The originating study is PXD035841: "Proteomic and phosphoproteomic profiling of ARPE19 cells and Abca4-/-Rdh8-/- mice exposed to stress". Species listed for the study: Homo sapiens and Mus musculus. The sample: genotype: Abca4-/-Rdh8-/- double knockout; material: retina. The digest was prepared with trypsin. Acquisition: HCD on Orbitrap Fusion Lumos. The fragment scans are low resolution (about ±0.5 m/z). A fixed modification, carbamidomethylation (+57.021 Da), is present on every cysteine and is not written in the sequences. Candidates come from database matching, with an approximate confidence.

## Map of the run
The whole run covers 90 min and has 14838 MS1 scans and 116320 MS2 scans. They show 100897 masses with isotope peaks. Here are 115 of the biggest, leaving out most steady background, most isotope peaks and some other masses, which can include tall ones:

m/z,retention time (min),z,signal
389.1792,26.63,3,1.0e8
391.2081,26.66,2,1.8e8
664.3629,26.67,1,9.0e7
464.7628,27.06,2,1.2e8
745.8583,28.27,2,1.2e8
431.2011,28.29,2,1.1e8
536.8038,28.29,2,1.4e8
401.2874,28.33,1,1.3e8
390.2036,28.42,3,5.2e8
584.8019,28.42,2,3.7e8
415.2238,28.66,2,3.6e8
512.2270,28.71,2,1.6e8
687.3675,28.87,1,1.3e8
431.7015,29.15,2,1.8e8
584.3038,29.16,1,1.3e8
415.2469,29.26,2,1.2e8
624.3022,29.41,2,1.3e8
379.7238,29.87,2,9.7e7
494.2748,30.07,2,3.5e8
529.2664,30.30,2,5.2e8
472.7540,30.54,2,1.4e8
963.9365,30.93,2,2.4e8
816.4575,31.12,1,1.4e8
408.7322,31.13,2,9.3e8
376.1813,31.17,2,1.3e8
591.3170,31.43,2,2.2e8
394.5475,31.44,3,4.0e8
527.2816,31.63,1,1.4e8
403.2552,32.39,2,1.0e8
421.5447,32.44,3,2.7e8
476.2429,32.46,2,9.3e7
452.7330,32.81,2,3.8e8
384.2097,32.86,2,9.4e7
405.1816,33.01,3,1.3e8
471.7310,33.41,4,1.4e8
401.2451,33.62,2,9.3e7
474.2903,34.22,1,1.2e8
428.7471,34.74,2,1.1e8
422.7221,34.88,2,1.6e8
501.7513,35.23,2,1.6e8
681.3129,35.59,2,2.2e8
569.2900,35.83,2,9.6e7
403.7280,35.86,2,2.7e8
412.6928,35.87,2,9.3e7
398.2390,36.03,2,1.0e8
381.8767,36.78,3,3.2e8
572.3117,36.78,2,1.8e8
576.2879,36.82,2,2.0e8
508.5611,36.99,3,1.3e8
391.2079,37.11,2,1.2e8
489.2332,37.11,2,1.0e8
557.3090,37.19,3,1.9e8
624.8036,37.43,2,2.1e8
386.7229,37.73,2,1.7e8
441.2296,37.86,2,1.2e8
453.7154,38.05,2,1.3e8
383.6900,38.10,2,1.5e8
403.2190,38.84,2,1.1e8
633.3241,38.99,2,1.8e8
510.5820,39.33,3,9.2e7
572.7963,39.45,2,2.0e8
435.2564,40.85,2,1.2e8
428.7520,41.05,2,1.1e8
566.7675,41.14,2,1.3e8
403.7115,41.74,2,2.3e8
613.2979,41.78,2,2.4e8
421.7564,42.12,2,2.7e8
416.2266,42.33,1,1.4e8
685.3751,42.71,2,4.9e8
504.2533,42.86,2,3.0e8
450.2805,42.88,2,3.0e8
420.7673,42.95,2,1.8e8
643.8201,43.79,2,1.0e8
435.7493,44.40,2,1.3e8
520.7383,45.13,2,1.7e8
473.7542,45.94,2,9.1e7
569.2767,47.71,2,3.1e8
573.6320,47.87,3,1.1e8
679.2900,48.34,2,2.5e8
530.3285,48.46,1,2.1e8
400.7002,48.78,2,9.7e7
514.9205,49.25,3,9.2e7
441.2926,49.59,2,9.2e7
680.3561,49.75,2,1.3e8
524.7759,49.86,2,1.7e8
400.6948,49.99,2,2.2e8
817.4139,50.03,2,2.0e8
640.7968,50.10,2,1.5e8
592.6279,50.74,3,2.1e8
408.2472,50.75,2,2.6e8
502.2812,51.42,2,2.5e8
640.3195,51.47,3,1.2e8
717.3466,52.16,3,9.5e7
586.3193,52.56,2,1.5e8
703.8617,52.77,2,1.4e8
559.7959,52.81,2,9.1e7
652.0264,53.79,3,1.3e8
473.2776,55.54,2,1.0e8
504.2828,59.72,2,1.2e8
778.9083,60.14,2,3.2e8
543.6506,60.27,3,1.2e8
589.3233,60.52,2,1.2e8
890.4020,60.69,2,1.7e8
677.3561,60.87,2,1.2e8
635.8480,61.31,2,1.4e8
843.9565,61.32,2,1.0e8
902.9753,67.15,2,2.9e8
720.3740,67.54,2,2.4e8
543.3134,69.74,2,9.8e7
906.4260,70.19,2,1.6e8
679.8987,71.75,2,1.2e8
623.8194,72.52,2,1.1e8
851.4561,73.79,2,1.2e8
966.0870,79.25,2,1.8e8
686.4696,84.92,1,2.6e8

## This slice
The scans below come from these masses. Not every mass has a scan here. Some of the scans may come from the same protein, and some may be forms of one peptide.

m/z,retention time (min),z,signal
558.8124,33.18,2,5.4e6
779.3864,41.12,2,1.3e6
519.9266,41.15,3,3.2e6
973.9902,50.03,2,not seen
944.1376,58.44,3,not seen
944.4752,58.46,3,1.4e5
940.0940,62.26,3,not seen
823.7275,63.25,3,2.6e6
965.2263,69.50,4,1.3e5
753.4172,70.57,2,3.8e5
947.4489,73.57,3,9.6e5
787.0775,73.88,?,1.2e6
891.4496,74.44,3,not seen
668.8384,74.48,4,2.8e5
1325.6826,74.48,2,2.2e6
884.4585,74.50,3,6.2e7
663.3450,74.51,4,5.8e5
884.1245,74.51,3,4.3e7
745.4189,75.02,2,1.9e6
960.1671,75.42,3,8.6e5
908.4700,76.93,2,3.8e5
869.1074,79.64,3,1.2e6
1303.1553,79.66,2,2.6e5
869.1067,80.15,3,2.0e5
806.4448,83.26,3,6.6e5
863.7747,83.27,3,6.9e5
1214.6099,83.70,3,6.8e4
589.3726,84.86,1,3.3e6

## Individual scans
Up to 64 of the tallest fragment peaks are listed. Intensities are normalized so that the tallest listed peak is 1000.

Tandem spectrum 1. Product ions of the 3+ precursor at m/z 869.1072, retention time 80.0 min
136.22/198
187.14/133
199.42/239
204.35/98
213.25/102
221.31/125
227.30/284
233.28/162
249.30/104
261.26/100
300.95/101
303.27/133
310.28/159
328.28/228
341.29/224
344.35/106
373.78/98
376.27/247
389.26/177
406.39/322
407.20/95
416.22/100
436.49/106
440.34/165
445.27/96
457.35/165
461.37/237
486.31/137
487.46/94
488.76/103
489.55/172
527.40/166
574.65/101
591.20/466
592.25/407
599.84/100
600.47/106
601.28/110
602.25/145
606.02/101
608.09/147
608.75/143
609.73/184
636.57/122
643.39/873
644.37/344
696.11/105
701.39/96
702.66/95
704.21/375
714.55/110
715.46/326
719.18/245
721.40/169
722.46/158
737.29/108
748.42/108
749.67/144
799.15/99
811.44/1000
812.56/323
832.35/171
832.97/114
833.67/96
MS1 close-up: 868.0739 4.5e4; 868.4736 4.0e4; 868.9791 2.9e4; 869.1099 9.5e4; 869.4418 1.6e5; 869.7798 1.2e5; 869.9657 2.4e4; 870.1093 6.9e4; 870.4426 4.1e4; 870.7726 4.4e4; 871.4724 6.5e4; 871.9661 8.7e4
Rank 1: LLTFPDYLPCSVM[+15.9949]LQPAPQDVGK
Assignment confidence: fairly high
Ions assigned: y2+ at 204.35, y3+ at 303.27, y6+ at 643.39, y7+ at 714.55, y8+ at 811.44, y8++ at 406.39, y11++ at 600.47, b2+ at 227.30, b3+ at 328.28, b12++ at 704.21, b3-H2O+ at 310.28, b4-H2O+ at 457.35, immonium Y at 136.22, y6+ iso1 at 644.37, y8+ iso1 at 812.56

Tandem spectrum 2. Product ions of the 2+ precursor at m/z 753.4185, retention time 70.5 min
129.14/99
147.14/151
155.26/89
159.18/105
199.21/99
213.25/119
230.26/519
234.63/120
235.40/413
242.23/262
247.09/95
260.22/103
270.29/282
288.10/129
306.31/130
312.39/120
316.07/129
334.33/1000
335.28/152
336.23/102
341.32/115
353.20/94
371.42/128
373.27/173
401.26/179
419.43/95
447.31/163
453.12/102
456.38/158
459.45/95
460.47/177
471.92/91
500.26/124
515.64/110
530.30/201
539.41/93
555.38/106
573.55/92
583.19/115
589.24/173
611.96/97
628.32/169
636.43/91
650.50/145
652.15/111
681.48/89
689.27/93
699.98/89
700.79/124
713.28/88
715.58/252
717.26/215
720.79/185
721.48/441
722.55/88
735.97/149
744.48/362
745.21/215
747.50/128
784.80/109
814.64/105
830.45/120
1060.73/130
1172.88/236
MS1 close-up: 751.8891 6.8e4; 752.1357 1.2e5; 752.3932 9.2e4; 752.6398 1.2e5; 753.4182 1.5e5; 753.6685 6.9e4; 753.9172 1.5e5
Rank 1: M[+15.9949]SVLTQLQESLLK
Assignment confidence: high
Ions assigned: y1+ at 147.14, y2+ at 260.22, y3+ at 373.27, y4+ at 460.47, y5+ at 589.24, y7+ at 830.45, y10+ at 1172.88, y11++ at 636.43, b2+ at 235.40, b3+ at 334.33, b4+ at 447.31, y1-H2O+ at 129.14, y2-H2O+ at 242.23, b3-H2O+ at 316.07, b5-H2O+ at 530.30, a3+ at 306.31, a4+ at 419.43, precursor-H2O++ at 744.48

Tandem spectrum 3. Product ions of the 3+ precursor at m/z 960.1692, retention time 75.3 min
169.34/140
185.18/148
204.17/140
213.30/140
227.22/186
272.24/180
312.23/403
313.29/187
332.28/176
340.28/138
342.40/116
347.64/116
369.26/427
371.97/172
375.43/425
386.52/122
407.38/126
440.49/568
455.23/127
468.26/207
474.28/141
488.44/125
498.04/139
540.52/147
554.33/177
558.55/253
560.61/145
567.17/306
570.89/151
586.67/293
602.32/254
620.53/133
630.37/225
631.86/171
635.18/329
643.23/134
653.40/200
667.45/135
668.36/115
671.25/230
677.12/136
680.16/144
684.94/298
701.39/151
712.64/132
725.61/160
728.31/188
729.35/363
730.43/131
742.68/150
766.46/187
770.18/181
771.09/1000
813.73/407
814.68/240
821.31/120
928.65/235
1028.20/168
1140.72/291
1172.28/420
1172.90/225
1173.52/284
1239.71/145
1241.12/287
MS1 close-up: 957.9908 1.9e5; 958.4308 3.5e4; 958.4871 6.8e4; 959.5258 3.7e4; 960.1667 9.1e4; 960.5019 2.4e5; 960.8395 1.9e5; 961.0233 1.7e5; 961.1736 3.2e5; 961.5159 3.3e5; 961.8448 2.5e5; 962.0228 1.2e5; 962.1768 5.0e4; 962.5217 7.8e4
Rank 1: DYVDHVSQVEPVDGVVLVDPELVK[+43.0058]GK
Assignment confidence: medium
Could also be: DYVDHVSQVEPVDGVVLVDPELVKGK[+43.0058], very low
The doubt is over which residue is modified.
Ions assigned for the first candidate: y2+ at 204.17, y3+ at 375.43, y4+ at 474.28, y7+ at 813.73, y7++ at 407.38, y8+ at 928.65, y10+ at 1140.72, y11+ at 1239.71, y11++ at 620.53, b5+ at 630.37, b6+ at 729.35, b11++ at 635.18, b12++ at 684.94, b13++ at 742.68, b14++ at 771.09, b6+ iso1 at 730.43, y7+ iso1 at 814.68

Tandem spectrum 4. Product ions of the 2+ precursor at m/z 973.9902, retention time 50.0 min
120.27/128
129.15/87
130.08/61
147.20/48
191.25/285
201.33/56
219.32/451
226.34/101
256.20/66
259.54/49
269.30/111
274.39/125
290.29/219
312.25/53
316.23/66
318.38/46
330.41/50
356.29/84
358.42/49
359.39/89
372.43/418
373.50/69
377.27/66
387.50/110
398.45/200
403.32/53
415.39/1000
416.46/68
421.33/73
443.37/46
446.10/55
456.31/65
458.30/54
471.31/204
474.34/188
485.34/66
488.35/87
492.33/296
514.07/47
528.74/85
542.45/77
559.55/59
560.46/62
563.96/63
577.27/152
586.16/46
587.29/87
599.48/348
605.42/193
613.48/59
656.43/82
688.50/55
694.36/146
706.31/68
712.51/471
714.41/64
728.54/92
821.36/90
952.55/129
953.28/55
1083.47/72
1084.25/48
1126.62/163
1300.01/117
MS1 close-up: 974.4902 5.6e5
Rank 1: AFASDITDPEEDKIPK[+43.0058]K
Assignment confidence: low
Could also be: AFASDITDPEEDK[+43.0058]IPKK, very low
The doubt is over which residue is modified.
Ions assigned for the first candidate: y1+ at 147.20, y2+ at 318.38, y3+ at 415.39, y5+ at 656.43, y9+ at 1126.62, y9++ at 563.96, y12++ at 728.54, b2+ at 219.32, b3+ at 290.29, b4+ at 377.27, b5+ at 492.33, b6+ at 605.42, b7+ at 706.31, b8+ at 821.36, y1-H2O+ at 129.15, y3-NH3+ at 398.45, b2-H2O+ at 201.33, b4-H2O+ at 359.39, b5-H2O+ at 474.34, b6-H2O+ at 587.29, b7-H2O+ at 688.50, a2+ at 191.25, immonium F at 120.27, y3+ iso1 at 416.46

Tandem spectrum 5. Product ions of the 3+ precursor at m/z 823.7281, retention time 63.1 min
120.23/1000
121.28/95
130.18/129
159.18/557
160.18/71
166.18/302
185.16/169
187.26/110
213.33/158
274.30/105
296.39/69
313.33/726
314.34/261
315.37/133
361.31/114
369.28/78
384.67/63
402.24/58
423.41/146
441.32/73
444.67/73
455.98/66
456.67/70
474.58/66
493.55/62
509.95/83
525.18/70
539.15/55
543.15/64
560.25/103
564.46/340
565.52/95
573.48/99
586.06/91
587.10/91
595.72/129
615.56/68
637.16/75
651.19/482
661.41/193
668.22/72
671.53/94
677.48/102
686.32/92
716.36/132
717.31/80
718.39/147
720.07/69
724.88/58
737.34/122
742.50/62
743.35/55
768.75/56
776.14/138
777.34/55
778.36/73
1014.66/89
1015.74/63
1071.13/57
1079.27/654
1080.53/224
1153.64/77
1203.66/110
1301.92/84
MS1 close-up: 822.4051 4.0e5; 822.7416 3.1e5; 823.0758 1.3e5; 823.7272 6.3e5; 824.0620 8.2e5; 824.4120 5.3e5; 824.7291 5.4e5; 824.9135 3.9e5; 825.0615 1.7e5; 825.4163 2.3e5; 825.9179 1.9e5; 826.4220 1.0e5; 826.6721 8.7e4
Rank 1: KVQHAPPEMGPQPSAEASWQFF
Assignment confidence: high
Ions assigned: y1+ at 166.18, y2+ at 313.33, y3+ at 441.32, b4+ at 493.55, b5+ at 564.46, b6+ at 661.41, b9++ at 509.95, b11++ at 587.10, b12++ at 651.19, b15++ at 778.36, b17+++ at 586.06, b19+++ at 677.48, b20++ at 1079.27, y3-H2O+ at 423.41, immonium F at 120.23, immonium W at 159.18, b5+ iso1 at 565.52

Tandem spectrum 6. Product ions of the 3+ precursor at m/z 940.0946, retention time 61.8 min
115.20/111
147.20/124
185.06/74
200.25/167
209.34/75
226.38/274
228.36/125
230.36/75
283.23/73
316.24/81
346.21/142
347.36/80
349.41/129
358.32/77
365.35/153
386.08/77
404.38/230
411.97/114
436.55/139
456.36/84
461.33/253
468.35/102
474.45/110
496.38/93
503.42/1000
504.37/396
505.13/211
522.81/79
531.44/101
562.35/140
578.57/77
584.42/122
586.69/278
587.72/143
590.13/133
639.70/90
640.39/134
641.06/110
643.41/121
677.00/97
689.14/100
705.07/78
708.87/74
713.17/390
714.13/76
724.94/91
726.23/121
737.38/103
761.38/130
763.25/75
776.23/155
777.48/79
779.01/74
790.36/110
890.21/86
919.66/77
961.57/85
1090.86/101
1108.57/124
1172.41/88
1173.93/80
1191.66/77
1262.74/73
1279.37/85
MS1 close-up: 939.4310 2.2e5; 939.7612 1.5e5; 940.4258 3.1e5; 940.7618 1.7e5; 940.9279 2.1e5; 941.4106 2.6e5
Rank 1: VQHAPPEMGPQPSAEASWQFFM[+15.9949]SDK
Assignment confidence: high
Ions assigned: y1+ at 147.20, y3+ at 349.41, y4+ at 496.38, y5+ at 643.41, y6+ at 790.36, y9+ at 1191.66, y10+ at 1262.74, b2+ at 228.36, b3+ at 365.35, b4+ at 436.55, b9++ at 474.45, b10++ at 522.81, b15++ at 779.01, b23++ at 1279.37, a2+ at 200.25, a9+ at 919.66

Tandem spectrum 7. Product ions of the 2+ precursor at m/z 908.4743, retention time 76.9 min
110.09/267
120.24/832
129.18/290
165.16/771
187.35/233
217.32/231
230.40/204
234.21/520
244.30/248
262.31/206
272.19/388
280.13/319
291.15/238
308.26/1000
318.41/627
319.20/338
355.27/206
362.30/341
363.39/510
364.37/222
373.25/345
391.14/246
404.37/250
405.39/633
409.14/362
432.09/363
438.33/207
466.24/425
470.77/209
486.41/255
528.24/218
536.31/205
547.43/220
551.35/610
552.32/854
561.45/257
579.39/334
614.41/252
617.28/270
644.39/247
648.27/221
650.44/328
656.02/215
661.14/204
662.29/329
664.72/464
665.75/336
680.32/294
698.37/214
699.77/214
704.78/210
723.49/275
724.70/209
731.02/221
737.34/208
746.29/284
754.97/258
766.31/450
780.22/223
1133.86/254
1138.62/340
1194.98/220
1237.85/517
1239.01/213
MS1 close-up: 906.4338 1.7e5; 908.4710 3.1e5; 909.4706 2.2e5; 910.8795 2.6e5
Rank 1: FCTGLTQIETLFK[+43.0058]SK
Assignment confidence: fairly high
Ions assigned: y2+ at 234.21, y3+ at 405.39, y4+ at 552.32, y6+ at 766.31, y10+ at 1237.85, y12++ at 704.78, y13++ at 754.97, b2+ at 308.26, b3+ at 409.14, b4+ at 466.24, b5+ at 579.39, b6+ at 680.32, y1-H2O+ at 129.18, b3-H2O+ at 391.14, b5-H2O+ at 561.45, b6-H2O+ at 662.29, a2+ at 280.13, a4+ at 438.33, a5+ at 551.35, y10+ iso1 at 1239.01

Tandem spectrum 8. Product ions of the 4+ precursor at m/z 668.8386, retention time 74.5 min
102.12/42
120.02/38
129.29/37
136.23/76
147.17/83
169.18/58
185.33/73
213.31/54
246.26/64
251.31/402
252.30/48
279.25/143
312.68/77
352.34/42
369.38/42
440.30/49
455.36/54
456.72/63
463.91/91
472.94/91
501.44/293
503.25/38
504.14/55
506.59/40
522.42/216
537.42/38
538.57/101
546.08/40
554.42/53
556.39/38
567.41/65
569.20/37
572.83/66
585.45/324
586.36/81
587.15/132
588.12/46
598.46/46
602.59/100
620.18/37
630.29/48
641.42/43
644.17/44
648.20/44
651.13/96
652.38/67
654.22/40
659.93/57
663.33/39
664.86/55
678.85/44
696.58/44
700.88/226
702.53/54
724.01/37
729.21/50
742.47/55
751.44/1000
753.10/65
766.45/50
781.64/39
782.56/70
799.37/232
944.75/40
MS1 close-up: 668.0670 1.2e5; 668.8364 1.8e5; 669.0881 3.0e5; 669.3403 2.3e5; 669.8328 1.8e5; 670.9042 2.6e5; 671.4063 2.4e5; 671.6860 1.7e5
Rank 1: DYVDHVSQVEPVDGVVLVDPELVK with a sodium ion in place of a proton (+21.982 Da) (unlocalised)
Assignment confidence: fairly high
Ions assigned: y1+ at 147.17, y2+ at 246.26, y5+ at 585.45, y13++ at 702.53, b2+ at 279.25, b5+ at 630.29, b8++ at 472.94, b9++ at 522.42, b10++ at 587.15, y5-H2O+ at 567.41, b8-H2O++ at 463.91, a2+ at 251.31, immonium Y at 136.23, y5+ iso1 at 586.36

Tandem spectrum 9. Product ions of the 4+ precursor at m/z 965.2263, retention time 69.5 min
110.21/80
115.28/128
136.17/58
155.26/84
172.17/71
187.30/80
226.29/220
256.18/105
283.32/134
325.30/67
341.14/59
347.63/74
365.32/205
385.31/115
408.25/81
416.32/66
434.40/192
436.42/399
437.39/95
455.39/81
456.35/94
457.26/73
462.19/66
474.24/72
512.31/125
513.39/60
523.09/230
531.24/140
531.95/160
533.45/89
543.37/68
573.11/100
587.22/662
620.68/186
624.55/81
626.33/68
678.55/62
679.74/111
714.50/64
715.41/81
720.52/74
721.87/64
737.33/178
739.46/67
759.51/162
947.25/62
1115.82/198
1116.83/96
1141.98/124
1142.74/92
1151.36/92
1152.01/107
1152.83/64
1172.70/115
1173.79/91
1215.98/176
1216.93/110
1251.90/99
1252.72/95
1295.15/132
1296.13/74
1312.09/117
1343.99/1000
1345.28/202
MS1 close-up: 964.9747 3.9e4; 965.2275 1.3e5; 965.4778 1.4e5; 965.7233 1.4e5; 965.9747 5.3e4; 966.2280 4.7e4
Rank 1: VQHAPPEMGPQPSAEASWQFFM[+15.9949]SDKPLN[+0.9840]LSVSLSK
Assignment confidence: very low
Could also be: VQHAPPEMGPQPSAEASWQFFM[+15.9949]SDKPLNLSVSLSK with an M+1 precursor, very low; VQHAPPEMGPQPSAEASWQ[+0.9840]FFM[+15.9949]SDKPLNLSVSLSK, very low
Ions assigned for the first candidate: y4+ at 434.40, y20++ at 1152.01, y22++ at 1251.90, y23++ at 1295.15, y24++ at 1343.99, y31+++ at 1141.98, b3+ at 365.32, b4+ at 436.42, b7+ at 759.51, b10++ at 523.09, b11+ at 1172.70, b11++ at 587.22, b14++ at 714.50, y4-H2O+ at 416.32, y5+ or b5+ at 533.45, immonium H at 110.21, b4+ iso1 at 437.39, b11+ iso1 at 1173.79

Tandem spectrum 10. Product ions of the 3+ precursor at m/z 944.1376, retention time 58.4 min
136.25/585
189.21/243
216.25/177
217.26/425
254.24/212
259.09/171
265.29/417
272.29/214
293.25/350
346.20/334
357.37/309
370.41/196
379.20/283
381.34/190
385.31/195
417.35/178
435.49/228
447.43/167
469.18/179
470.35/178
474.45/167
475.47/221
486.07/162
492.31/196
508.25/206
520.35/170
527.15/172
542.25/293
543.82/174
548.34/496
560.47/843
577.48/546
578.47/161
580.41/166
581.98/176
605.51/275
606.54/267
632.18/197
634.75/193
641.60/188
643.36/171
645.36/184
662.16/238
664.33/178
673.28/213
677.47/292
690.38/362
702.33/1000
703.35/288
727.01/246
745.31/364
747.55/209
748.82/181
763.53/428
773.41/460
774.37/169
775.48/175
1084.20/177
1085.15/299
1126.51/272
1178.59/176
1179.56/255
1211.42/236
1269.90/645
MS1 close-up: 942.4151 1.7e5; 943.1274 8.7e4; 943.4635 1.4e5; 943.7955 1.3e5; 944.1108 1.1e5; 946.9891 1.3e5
Rank 1: SEEETSPLVTHQNPAGPVAIAPELESK
Assignment confidence: fairly high
Ions assigned: y5+ at 605.51, y6+ at 702.33, y7+ at 773.41, y11++ at 577.48, y13++ at 641.60, b2+ at 217.26, b3+ at 346.20, b13++ at 727.01, b14++ at 775.48, y2-H2O+ at 216.25, b6-H2O+ at 645.36, a2+ at 189.21, y6+ iso1 at 703.35, y7+ iso1 at 774.37

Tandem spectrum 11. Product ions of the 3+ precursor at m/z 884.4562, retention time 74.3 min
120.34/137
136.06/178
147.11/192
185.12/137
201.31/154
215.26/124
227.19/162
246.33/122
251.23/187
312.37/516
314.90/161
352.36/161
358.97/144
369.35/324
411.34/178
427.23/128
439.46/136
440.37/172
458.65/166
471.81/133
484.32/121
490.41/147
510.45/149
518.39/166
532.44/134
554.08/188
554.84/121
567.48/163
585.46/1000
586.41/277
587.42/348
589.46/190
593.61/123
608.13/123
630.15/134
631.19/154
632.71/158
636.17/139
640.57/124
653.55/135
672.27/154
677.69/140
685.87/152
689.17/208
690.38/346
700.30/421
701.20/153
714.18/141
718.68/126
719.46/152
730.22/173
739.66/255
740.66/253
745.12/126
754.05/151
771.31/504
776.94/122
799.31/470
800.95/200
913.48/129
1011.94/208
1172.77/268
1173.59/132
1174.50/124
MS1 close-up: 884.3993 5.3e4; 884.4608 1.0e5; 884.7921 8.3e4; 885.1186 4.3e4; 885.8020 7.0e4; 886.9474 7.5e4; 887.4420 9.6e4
Rank 1: DYVDHVSQ[+0.9840]VEPVDGVVLVDPELVK
Assignment confidence: very low
Could also be: DYVDHVSQVEPVDGVVLVDPELVK with an M+1 precursor, very low
A deamidated peptide is hard to tell from a heavier isotope of the unmodified one.
Ions assigned for the first candidate: y1+ at 147.11, y2+ at 246.33, y5+ at 585.46, y6+ at 700.30, y7+ at 799.31, b5+ at 630.15, b10++ at 587.42, b14++ at 771.31, immonium Y at 136.06, y5+ iso1 at 586.41, y6+ iso1 at 701.20

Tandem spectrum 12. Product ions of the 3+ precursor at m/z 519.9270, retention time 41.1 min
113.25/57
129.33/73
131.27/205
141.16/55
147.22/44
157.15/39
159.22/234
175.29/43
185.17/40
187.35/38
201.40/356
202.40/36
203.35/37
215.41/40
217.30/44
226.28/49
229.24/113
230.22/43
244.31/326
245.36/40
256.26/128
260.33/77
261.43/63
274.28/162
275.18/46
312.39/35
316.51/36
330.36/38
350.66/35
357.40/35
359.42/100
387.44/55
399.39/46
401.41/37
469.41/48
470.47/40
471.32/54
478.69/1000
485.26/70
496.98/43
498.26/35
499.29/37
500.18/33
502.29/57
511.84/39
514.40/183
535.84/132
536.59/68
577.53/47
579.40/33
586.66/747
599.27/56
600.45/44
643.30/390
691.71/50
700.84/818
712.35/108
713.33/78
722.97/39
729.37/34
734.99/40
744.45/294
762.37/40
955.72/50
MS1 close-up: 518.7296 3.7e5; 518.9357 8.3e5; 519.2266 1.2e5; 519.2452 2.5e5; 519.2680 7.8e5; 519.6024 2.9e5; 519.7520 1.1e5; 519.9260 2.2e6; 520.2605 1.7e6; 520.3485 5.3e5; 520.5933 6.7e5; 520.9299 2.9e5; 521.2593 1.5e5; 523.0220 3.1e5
Rank 1: ASDITDPEEDKIPK
Assignment confidence: high
Ions assigned: y1+ at 147.22, y2+ at 244.31, y3+ at 357.40, y8+ at 955.72, y8++ at 478.69, y9++ at 535.84, y10++ at 586.66, y11++ at 643.30, y12++ at 700.84, b2+ at 159.22, b3+ at 274.28, b4+ at 387.44, y2-H2O+ at 226.28, y6-NH3+ at 712.35, b2-H2O+ at 141.16, b3-H2O+ at 256.26, a2+ at 131.27, a4+ at 359.42, precursor-H2O+++ at 514.40

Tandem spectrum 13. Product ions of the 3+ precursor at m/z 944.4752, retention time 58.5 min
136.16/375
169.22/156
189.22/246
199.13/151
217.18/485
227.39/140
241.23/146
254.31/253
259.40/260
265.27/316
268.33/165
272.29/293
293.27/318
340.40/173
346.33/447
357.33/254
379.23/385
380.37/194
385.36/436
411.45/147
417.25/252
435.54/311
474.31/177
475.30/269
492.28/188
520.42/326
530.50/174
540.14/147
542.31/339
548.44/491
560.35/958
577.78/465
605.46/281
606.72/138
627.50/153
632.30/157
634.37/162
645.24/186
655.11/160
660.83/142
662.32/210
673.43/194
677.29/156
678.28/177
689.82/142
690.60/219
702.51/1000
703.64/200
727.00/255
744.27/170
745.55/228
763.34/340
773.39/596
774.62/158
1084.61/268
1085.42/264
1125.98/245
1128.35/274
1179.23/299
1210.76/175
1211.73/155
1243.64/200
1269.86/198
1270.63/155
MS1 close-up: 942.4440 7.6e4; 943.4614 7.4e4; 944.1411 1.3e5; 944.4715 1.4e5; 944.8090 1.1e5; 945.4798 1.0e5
Rank 1: SEEETSPLVTHQNPAGPVAIAPELESK with an M+1 precursor
Assignment confidence: medium
Could also be: SEEETSPLVTHQN[+0.9840]PAGPVAIAPELESK, very low
A deamidated peptide is hard to tell from a heavier isotope of the unmodified one.
Ions assigned for the first candidate: y5+ at 605.46, y6+ at 702.51, y7+ at 773.39, y12+ at 1210.76, y21++ at 1084.61, y22++ at 1128.35, y24++ at 1243.64, b2+ at 217.18, b3+ at 346.33, b4+ at 475.30, b13++ at 727.00, b2-H2O+ at 199.13, a2+ at 189.22, y6+ iso1 at 703.64, y12+ iso1 at 1211.73

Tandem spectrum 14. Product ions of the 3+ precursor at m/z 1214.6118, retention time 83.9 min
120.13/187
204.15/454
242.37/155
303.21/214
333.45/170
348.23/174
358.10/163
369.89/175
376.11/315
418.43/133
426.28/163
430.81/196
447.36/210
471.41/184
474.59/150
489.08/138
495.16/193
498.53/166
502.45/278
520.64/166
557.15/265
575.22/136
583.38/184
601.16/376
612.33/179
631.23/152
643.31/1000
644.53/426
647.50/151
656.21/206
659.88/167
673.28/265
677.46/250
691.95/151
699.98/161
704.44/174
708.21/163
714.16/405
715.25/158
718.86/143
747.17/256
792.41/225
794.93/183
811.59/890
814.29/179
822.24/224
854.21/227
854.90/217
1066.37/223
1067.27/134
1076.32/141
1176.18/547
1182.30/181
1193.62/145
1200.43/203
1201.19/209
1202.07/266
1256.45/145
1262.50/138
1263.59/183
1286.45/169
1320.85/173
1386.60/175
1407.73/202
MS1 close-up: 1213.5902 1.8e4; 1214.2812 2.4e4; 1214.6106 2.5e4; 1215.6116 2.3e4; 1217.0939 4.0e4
Rank 1: KLGDNTYPFLLTFPDYLPCSVM[+15.9949]LQPAPQDVGK with an M+1 precursor
Assignment confidence: low
Could also be: KLGDNTYPFLLTFPDYLPCSVM[+15.9949]LQ[+0.9840]PAPQDVGK, very low
A deamidated peptide is hard to tell from a heavier isotope of the unmodified one.
Ions assigned for the first candidate: y2+ at 204.15, y3+ at 303.21, y6+ at 643.31, y8+ at 811.59, y19++ at 1066.37, b7+ at 792.41, b10++ at 575.22, b6-NH3+ at 612.33, immonium F at 120.13

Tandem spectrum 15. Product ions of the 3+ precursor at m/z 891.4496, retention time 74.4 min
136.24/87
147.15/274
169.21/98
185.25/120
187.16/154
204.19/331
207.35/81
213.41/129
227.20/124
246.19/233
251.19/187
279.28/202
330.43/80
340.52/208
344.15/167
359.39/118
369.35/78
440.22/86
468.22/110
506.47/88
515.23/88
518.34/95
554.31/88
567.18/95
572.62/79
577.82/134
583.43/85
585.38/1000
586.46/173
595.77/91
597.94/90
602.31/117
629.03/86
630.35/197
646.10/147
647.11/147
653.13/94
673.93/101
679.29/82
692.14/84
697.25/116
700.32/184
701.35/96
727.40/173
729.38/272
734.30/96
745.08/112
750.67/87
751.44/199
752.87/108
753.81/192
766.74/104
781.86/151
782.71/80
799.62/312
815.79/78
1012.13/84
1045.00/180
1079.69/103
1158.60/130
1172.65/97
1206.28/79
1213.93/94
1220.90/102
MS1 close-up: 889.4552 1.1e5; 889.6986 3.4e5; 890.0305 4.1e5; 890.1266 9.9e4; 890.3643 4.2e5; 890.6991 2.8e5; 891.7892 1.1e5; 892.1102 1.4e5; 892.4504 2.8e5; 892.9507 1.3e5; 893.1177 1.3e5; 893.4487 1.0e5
The same neutral mass as scan 8, at another charge and at about the same time. Shared peaks include that scan's b2+, b5+, y1+, y2+ and y5+.
Rank 1: DYVDHVSQVEPVDGVVLVDPELVK, carrying a sodium ion in place of a proton (+21.982 Da) at an undetermined site
Assignment confidence: fairly high
Ions assigned: y1+ at 147.15, y2+ at 246.19, y3+ at 359.39, y5+ at 585.38, y6+ at 700.32, y7+ at 799.62, y9++ at 506.47, y12++ at 653.13, y15++ at 815.79, b2+ at 279.28, b5+ at 630.35, b6+ at 729.38, b10+ at 1172.65, b14++ at 781.86, a2+ at 251.19, a5+ at 602.31, immonium Y at 136.24, y5+ iso1 at 586.46, y6+ iso1 at 701.35

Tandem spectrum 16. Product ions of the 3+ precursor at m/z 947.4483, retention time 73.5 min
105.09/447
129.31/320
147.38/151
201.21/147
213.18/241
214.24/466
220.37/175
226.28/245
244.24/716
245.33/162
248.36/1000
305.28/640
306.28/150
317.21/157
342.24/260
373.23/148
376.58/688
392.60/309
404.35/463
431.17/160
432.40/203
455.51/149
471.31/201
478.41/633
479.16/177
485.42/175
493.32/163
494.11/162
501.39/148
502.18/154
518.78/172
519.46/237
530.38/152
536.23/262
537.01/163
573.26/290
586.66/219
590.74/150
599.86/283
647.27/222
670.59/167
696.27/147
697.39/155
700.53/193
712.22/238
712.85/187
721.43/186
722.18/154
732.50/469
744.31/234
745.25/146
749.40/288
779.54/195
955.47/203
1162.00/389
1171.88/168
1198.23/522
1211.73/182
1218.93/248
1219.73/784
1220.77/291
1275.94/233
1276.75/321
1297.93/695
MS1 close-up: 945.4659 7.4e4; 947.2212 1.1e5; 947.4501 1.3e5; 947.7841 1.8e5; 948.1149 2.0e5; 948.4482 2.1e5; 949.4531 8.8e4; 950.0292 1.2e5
Relative to scan 12, the neutral mass is about 1282.56 Da heavier. Shared peaks include that scan's y1+, y2+, y8+, y8++, y10++ and y12++.
Rank 1: SCGVDFEVK[+43.0058]AFASDITDPEEDKIPK
Assignment confidence: medium
Ions assigned: y1+ at 147.38, y2+ at 244.24, y4+ at 485.42, y8+ at 955.47, y8++ at 478.41, y10+ at 1171.88, y10++ at 586.66, y12++ at 700.53, y13++ at 744.31, y20++ at 1162.00, b2+ at 248.36, b3+ at 305.28, b4+ at 404.35, b5+ at 519.46, b13++ at 721.43, y1-H2O+ at 129.31, y2-H2O+ at 226.28, b5-H2O+ at 501.39, a2+ at 220.37

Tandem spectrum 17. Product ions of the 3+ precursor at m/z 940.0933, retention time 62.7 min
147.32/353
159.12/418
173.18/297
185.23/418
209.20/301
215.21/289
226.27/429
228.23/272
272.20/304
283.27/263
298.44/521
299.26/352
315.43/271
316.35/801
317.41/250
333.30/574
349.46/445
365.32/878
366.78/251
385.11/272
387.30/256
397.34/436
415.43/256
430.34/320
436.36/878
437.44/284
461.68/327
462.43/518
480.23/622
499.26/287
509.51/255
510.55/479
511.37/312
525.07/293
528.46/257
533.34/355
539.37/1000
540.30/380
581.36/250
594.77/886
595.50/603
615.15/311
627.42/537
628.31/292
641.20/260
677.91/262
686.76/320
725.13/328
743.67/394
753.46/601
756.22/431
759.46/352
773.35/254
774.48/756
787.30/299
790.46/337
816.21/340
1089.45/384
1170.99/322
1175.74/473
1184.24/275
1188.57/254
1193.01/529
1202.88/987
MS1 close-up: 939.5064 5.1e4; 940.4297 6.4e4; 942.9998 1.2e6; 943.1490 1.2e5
The same precursor as scan 6. A modification may sit on another residue here, which would move the fragments between the two sites. Recurring here: scan 6's b2+, b3+, b4+ and y1+.
Rank 1: VQHAPPEM[+15.9949]GPQPSAEASWQFFMSDK
Assignment confidence: high
Ions assigned: y1+ at 147.32, y4+ at 480.23, y5+ at 627.42, y6+ at 774.48, y9+ at 1175.74, y14++ at 816.21, b2+ at 228.23, b3+ at 365.32, b4+ at 436.36, b5+ at 533.34, b7+ at 759.46, b11+ at 1188.57, b15++ at 787.30, b13-H2O++ at 677.91, immonium W at 159.12, b4+ iso1 at 437.44, y5+ iso1 at 628.31

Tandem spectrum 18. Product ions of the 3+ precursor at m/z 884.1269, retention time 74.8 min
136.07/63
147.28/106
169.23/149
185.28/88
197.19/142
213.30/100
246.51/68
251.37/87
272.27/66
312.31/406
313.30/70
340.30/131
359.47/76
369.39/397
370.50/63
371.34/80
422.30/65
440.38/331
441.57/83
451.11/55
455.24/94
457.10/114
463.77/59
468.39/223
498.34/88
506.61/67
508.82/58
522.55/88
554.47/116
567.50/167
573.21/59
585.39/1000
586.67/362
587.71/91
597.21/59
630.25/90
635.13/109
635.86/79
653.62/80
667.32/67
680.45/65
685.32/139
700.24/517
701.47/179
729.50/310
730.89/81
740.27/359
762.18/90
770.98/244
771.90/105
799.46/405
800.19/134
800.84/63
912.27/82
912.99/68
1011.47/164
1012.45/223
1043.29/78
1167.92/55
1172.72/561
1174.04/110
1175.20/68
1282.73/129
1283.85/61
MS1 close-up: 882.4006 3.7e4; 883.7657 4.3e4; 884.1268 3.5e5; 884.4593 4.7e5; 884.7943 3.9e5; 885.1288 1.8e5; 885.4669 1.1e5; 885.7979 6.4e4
Against scan 8, the neutral mass is about 21.97 Da lighter. The peaks in common include that scan's b5+, b9++, b10++, y1+ and y5+.
Rank 1: DYVDHVSQVEPVDGVVLVDPELVK
Assignment confidence: high
Ions assigned: y1+ at 147.28, y3+ at 359.47, y5+ at 585.39, y6+ at 700.24, y7+ at 799.46, y9++ at 506.61, y11+ at 1167.92, y12+ at 1282.73, y14++ at 740.27, b5+ at 630.25, b6+ at 729.50, b9+ at 1043.29, b9++ at 522.55, b10+ at 1172.72, b10++ at 586.67, b12++ at 685.32, b14++ at 770.98, y5-H2O+ at 567.50, y14-H2O++ at 730.89, y9+ or y19++ at 1011.47, immonium Y at 136.07, y12+ iso1 at 1283.85

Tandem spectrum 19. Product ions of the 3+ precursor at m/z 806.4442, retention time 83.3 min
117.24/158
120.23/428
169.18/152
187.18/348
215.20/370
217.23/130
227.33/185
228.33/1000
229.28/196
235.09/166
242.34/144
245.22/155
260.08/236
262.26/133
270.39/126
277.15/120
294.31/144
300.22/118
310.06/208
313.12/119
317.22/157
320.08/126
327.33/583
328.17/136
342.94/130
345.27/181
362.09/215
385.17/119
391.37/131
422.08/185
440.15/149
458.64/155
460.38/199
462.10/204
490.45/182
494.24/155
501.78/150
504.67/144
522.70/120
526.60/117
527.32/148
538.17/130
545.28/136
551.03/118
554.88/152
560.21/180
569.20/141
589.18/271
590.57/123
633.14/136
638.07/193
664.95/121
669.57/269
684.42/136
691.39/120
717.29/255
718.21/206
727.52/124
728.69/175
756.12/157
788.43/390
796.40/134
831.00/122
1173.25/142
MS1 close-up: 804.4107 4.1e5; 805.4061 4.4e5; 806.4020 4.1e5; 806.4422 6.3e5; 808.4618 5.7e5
Rank 1: VQVYPPVGAM[+15.9949]SVLTQLQESLLK with an M+1 precursor
Assignment confidence: medium
Could also be: VQVYPPVGAM[+15.9949]SVLTQLQ[+0.9840]ESLLK, very low
A deamidated peptide is hard to tell from a heavier isotope of the unmodified one.
Ions assigned for the first candidate: y2+ at 260.08, y3++ at 187.18, y4+ at 460.38, y6+ at 717.29, b2+ at 228.33, b3+ at 327.33, b4+ at 490.45, b6+ at 684.42, y2-H2O+ at 242.34

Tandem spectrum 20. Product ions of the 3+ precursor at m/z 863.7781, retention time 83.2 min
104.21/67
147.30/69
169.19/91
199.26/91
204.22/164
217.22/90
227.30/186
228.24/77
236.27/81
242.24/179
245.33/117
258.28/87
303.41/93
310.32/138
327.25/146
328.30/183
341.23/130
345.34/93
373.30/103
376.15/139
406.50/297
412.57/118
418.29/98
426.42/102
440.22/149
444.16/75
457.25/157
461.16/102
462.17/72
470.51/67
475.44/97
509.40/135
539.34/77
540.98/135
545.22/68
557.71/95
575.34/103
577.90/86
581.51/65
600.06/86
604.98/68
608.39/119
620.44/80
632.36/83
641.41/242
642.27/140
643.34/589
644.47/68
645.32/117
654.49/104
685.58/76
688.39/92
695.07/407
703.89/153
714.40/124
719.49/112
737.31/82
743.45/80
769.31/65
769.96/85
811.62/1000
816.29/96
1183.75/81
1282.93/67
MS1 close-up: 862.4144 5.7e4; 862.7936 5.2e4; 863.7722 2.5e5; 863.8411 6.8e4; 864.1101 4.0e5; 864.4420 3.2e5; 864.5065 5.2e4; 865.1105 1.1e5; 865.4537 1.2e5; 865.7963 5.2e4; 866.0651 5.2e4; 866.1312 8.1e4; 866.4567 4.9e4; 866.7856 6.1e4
Against scan 1, this peptide measures about 15.99 Da lighter. The peaks in common include scan 1's b3+, b12++, y2+, y3+, y6+, y7+, y8+ and y8++.
Rank 1: LLTFPDYLPCSVMLQPAPQDVGK
Assignment confidence: high
Ions assigned: y1+ at 147.30, y2+ at 204.22, y3+ at 303.41, y4+ at 418.29, y6+ at 643.34, y7+ at 714.40, y8+ at 811.62, y8++ at 406.50, y9++ at 470.51, y11+ at 1183.75, y12+ at 1282.93, y13++ at 685.58, b2+ at 227.30, b3+ at 328.30, b4+ at 475.44, b11++ at 654.49, b12++ at 703.89, b13++ at 769.31, b3-H2O+ at 310.32, b4-H2O+ at 457.25, b12-H2O++ at 695.07, a2+ at 199.26, immonium M at 104.21, y6+ iso1 at 644.47

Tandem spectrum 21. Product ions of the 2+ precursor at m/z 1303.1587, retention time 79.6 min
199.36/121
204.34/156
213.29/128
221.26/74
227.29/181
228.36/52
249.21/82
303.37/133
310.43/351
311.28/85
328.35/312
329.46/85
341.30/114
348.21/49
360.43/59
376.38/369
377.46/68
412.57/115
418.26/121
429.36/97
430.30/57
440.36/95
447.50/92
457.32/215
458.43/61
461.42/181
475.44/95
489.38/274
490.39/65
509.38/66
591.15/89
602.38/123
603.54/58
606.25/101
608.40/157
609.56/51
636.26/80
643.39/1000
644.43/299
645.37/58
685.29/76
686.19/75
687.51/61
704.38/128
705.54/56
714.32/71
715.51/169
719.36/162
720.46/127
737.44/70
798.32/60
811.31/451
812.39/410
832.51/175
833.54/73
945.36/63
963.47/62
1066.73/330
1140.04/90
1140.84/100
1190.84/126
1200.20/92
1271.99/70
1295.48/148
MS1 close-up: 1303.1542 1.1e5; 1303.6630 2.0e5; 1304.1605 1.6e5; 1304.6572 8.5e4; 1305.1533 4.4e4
The same neutral mass as scan 1, at another charge and at about the same time. Recurring here: that scan's b2+, b3+, y2+, y3+, y6+, y7+ and y8+.
Rank 1: LLTFPDYLPCSVM[+15.9949]LQPAPQDVGK
Assignment confidence: high
Ions assigned: y2+ at 204.34, y3+ at 303.37, y4+ at 418.26, y6+ at 643.39, y7+ at 714.32, y8+ at 811.31, y20++ at 1140.04, b2+ at 227.29, b3+ at 328.35, b4+ at 475.44, b6+ at 687.51, b8+ at 963.47, b3-H2O+ at 310.43, b4-H2O+ at 457.32, b7-H2O+ at 832.51, a2+ at 199.36, a4+ at 447.50, b4-H2O+ iso1 at 458.43, y6+ iso1 at 644.43, b7-H2O+ iso1 at 833.54

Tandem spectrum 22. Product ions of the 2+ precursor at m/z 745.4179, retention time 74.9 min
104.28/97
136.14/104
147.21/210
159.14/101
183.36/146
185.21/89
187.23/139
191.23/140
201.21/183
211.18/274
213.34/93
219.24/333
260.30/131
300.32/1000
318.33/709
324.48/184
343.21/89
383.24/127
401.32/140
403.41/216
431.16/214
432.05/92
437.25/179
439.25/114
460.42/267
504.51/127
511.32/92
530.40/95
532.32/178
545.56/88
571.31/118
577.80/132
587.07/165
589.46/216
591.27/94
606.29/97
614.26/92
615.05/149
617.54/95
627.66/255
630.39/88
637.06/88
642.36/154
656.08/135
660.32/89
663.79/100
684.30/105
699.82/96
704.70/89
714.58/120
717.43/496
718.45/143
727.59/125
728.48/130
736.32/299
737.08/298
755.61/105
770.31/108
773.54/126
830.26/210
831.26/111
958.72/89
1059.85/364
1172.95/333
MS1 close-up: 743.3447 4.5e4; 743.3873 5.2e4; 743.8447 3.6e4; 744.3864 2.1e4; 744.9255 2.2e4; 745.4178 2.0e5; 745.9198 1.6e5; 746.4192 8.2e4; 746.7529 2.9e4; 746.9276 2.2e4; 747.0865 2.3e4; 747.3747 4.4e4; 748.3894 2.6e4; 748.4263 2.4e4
Relative to scan 2, this peptide measures about 16.00 Da lighter. The peaks in common include that scan's y1+, y2+, y4+, y5+ and y10+. Shifted by that mass: scan 2's b2+ to 219.24, b3+ to 318.33, b4+ to 431.16.
Rank 1: MSVLTQLQESLLK
Assignment confidence: high
Ions assigned: y1+ at 147.21, y2+ at 260.30, y4+ at 460.42, y5+ at 589.46, y6+ at 717.43, y8+ at 958.72, y9+ at 1059.85, y9++ at 530.40, y10+ at 1172.95, y10++ at 587.07, b2+ at 219.24, b3+ at 318.33, b4+ at 431.16, b5+ at 532.32, b6+ at 660.32, b7+ at 773.54, b2-H2O+ at 201.21, b3-H2O+ at 300.32, b6-H2O+ at 642.36, b7-H2O+ at 755.61, a2+ at 191.23, a4+ at 403.41, a5+ at 504.51, y6+ iso1 at 718.45

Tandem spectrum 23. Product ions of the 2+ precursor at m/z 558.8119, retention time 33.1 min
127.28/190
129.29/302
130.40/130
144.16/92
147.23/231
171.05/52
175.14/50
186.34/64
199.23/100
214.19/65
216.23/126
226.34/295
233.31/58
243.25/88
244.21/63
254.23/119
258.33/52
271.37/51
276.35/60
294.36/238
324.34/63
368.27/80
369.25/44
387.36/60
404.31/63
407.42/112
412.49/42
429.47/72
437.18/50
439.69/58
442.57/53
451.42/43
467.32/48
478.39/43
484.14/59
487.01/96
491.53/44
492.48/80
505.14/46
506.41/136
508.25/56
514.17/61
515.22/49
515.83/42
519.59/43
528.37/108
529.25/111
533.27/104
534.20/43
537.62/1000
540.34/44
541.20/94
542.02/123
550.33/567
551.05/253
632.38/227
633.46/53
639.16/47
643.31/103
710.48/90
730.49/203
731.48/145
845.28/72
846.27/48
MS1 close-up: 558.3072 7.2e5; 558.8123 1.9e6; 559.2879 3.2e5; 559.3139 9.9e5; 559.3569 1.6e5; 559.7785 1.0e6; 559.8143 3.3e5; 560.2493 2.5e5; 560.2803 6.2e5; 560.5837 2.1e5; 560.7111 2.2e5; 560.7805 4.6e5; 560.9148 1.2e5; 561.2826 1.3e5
Rank 1: TNK[+43.0058]SHVIFK
Assignment confidence: fairly high
Ions assigned: y1+ at 147.23, y2+ at 294.36, y3+ at 407.42, y4+ at 506.41, y6+ at 730.49, y7++ at 451.42, b2+ at 216.23, b3+ at 387.36, b6+ at 710.48, y1-H2O+ at 129.29, y2-H2O+ at 276.35, b2-NH3+ at 199.23

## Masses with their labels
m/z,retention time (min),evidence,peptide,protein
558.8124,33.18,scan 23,TNK[+43.0058]SHVIFK,Sag
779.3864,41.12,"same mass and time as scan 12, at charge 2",ASDITDPEEDKIPK,Sag
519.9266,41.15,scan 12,ASDITDPEEDKIPK,Sag
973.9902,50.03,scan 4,AFASDITDPEEDKIPK[+43.0058]K (site uncertain),Sag
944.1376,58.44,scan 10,SEEETSPLVTHQNPAGPVAIAPELESK,Slc1a4
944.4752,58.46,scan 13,SEEETSPLVTHQNPAGPVAIAPELESK with an M+1 precursor (uncertain),"Slc1a4, if the peptide is right"
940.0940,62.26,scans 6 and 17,VQHAPPEMGPQPSAEASWQFFM[+15.9949]SDK,Sag
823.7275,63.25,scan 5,KVQHAPPEMGPQPSAEASWQFF,Sag
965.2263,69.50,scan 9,VQHAPPEMGPQPSAEASWQFFM[+15.9949]SDKPLN[+0.9840]LSVSLSK (modification uncertain),Sag
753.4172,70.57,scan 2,M[+15.9949]SVLTQLQESLLK,Sag
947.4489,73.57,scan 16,SCGVDFEVK[+43.0058]AFASDITDPEEDKIPK (uncertain),"Sag, if the peptide is right"
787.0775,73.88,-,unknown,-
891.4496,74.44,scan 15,DYVDHVSQVEPVDGVVLVDPELVK + a sodium ion in place of a proton (+21.982 Da) (site open),Sag
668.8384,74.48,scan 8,DYVDHVSQVEPVDGVVLVDPELVK + a sodium ion in place of a proton (+21.982 Da) (site open),Sag
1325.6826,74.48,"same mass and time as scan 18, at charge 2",DYVDHVSQVEPVDGVVLVDPELVK,Sag
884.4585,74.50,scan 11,DYVDHVSQ[+0.9840]VEPVDGVVLVDPELVK (only a guess),"Sag, if the peptide is right"
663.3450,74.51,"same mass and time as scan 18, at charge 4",DYVDHVSQVEPVDGVVLVDPELVK,Sag
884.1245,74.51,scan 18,DYVDHVSQVEPVDGVVLVDPELVK,Sag
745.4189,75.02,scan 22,MSVLTQLQESLLK,Sag
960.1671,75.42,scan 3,DYVDHVSQVEPVDGVVLVDPELVK[+43.0058]GK (site uncertain),Sag
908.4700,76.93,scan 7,FCTGLTQIETLFK[+43.0058]SK,Ckb
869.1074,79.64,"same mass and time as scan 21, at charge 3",LLTFPDYLPCSVM[+15.9949]LQPAPQDVGK,Sag
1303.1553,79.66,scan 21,LLTFPDYLPCSVM[+15.9949]LQPAPQDVGK,Sag
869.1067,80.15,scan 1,LLTFPDYLPCSVM[+15.9949]LQPAPQDVGK,Sag
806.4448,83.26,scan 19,VQVYPPVGAM[+15.9949]SVLTQLQESLLK with an M+1 precursor (uncertain),Sag
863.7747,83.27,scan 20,LLTFPDYLPCSVMLQPAPQDVGK,Sag
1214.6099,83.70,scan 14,KLGDNTYPFLLTFPDYLPCSVM[+15.9949]LQPAPQDVGK with an M+1 precursor (uncertain),Sag
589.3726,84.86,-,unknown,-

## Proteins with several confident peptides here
- Scans 1, 2, 3, 4, 5, 6, 8, 9, 12, 14, 15, 17, 18, 19, 20, 21, 22 and 23: 12 peptides of S-arrestin (Sag, P20443). These scans cover residues 7-15, 31-56, 89-142, 152-168 and 177-212 of its 403 residues. Scans 11 and 16 may belong here too.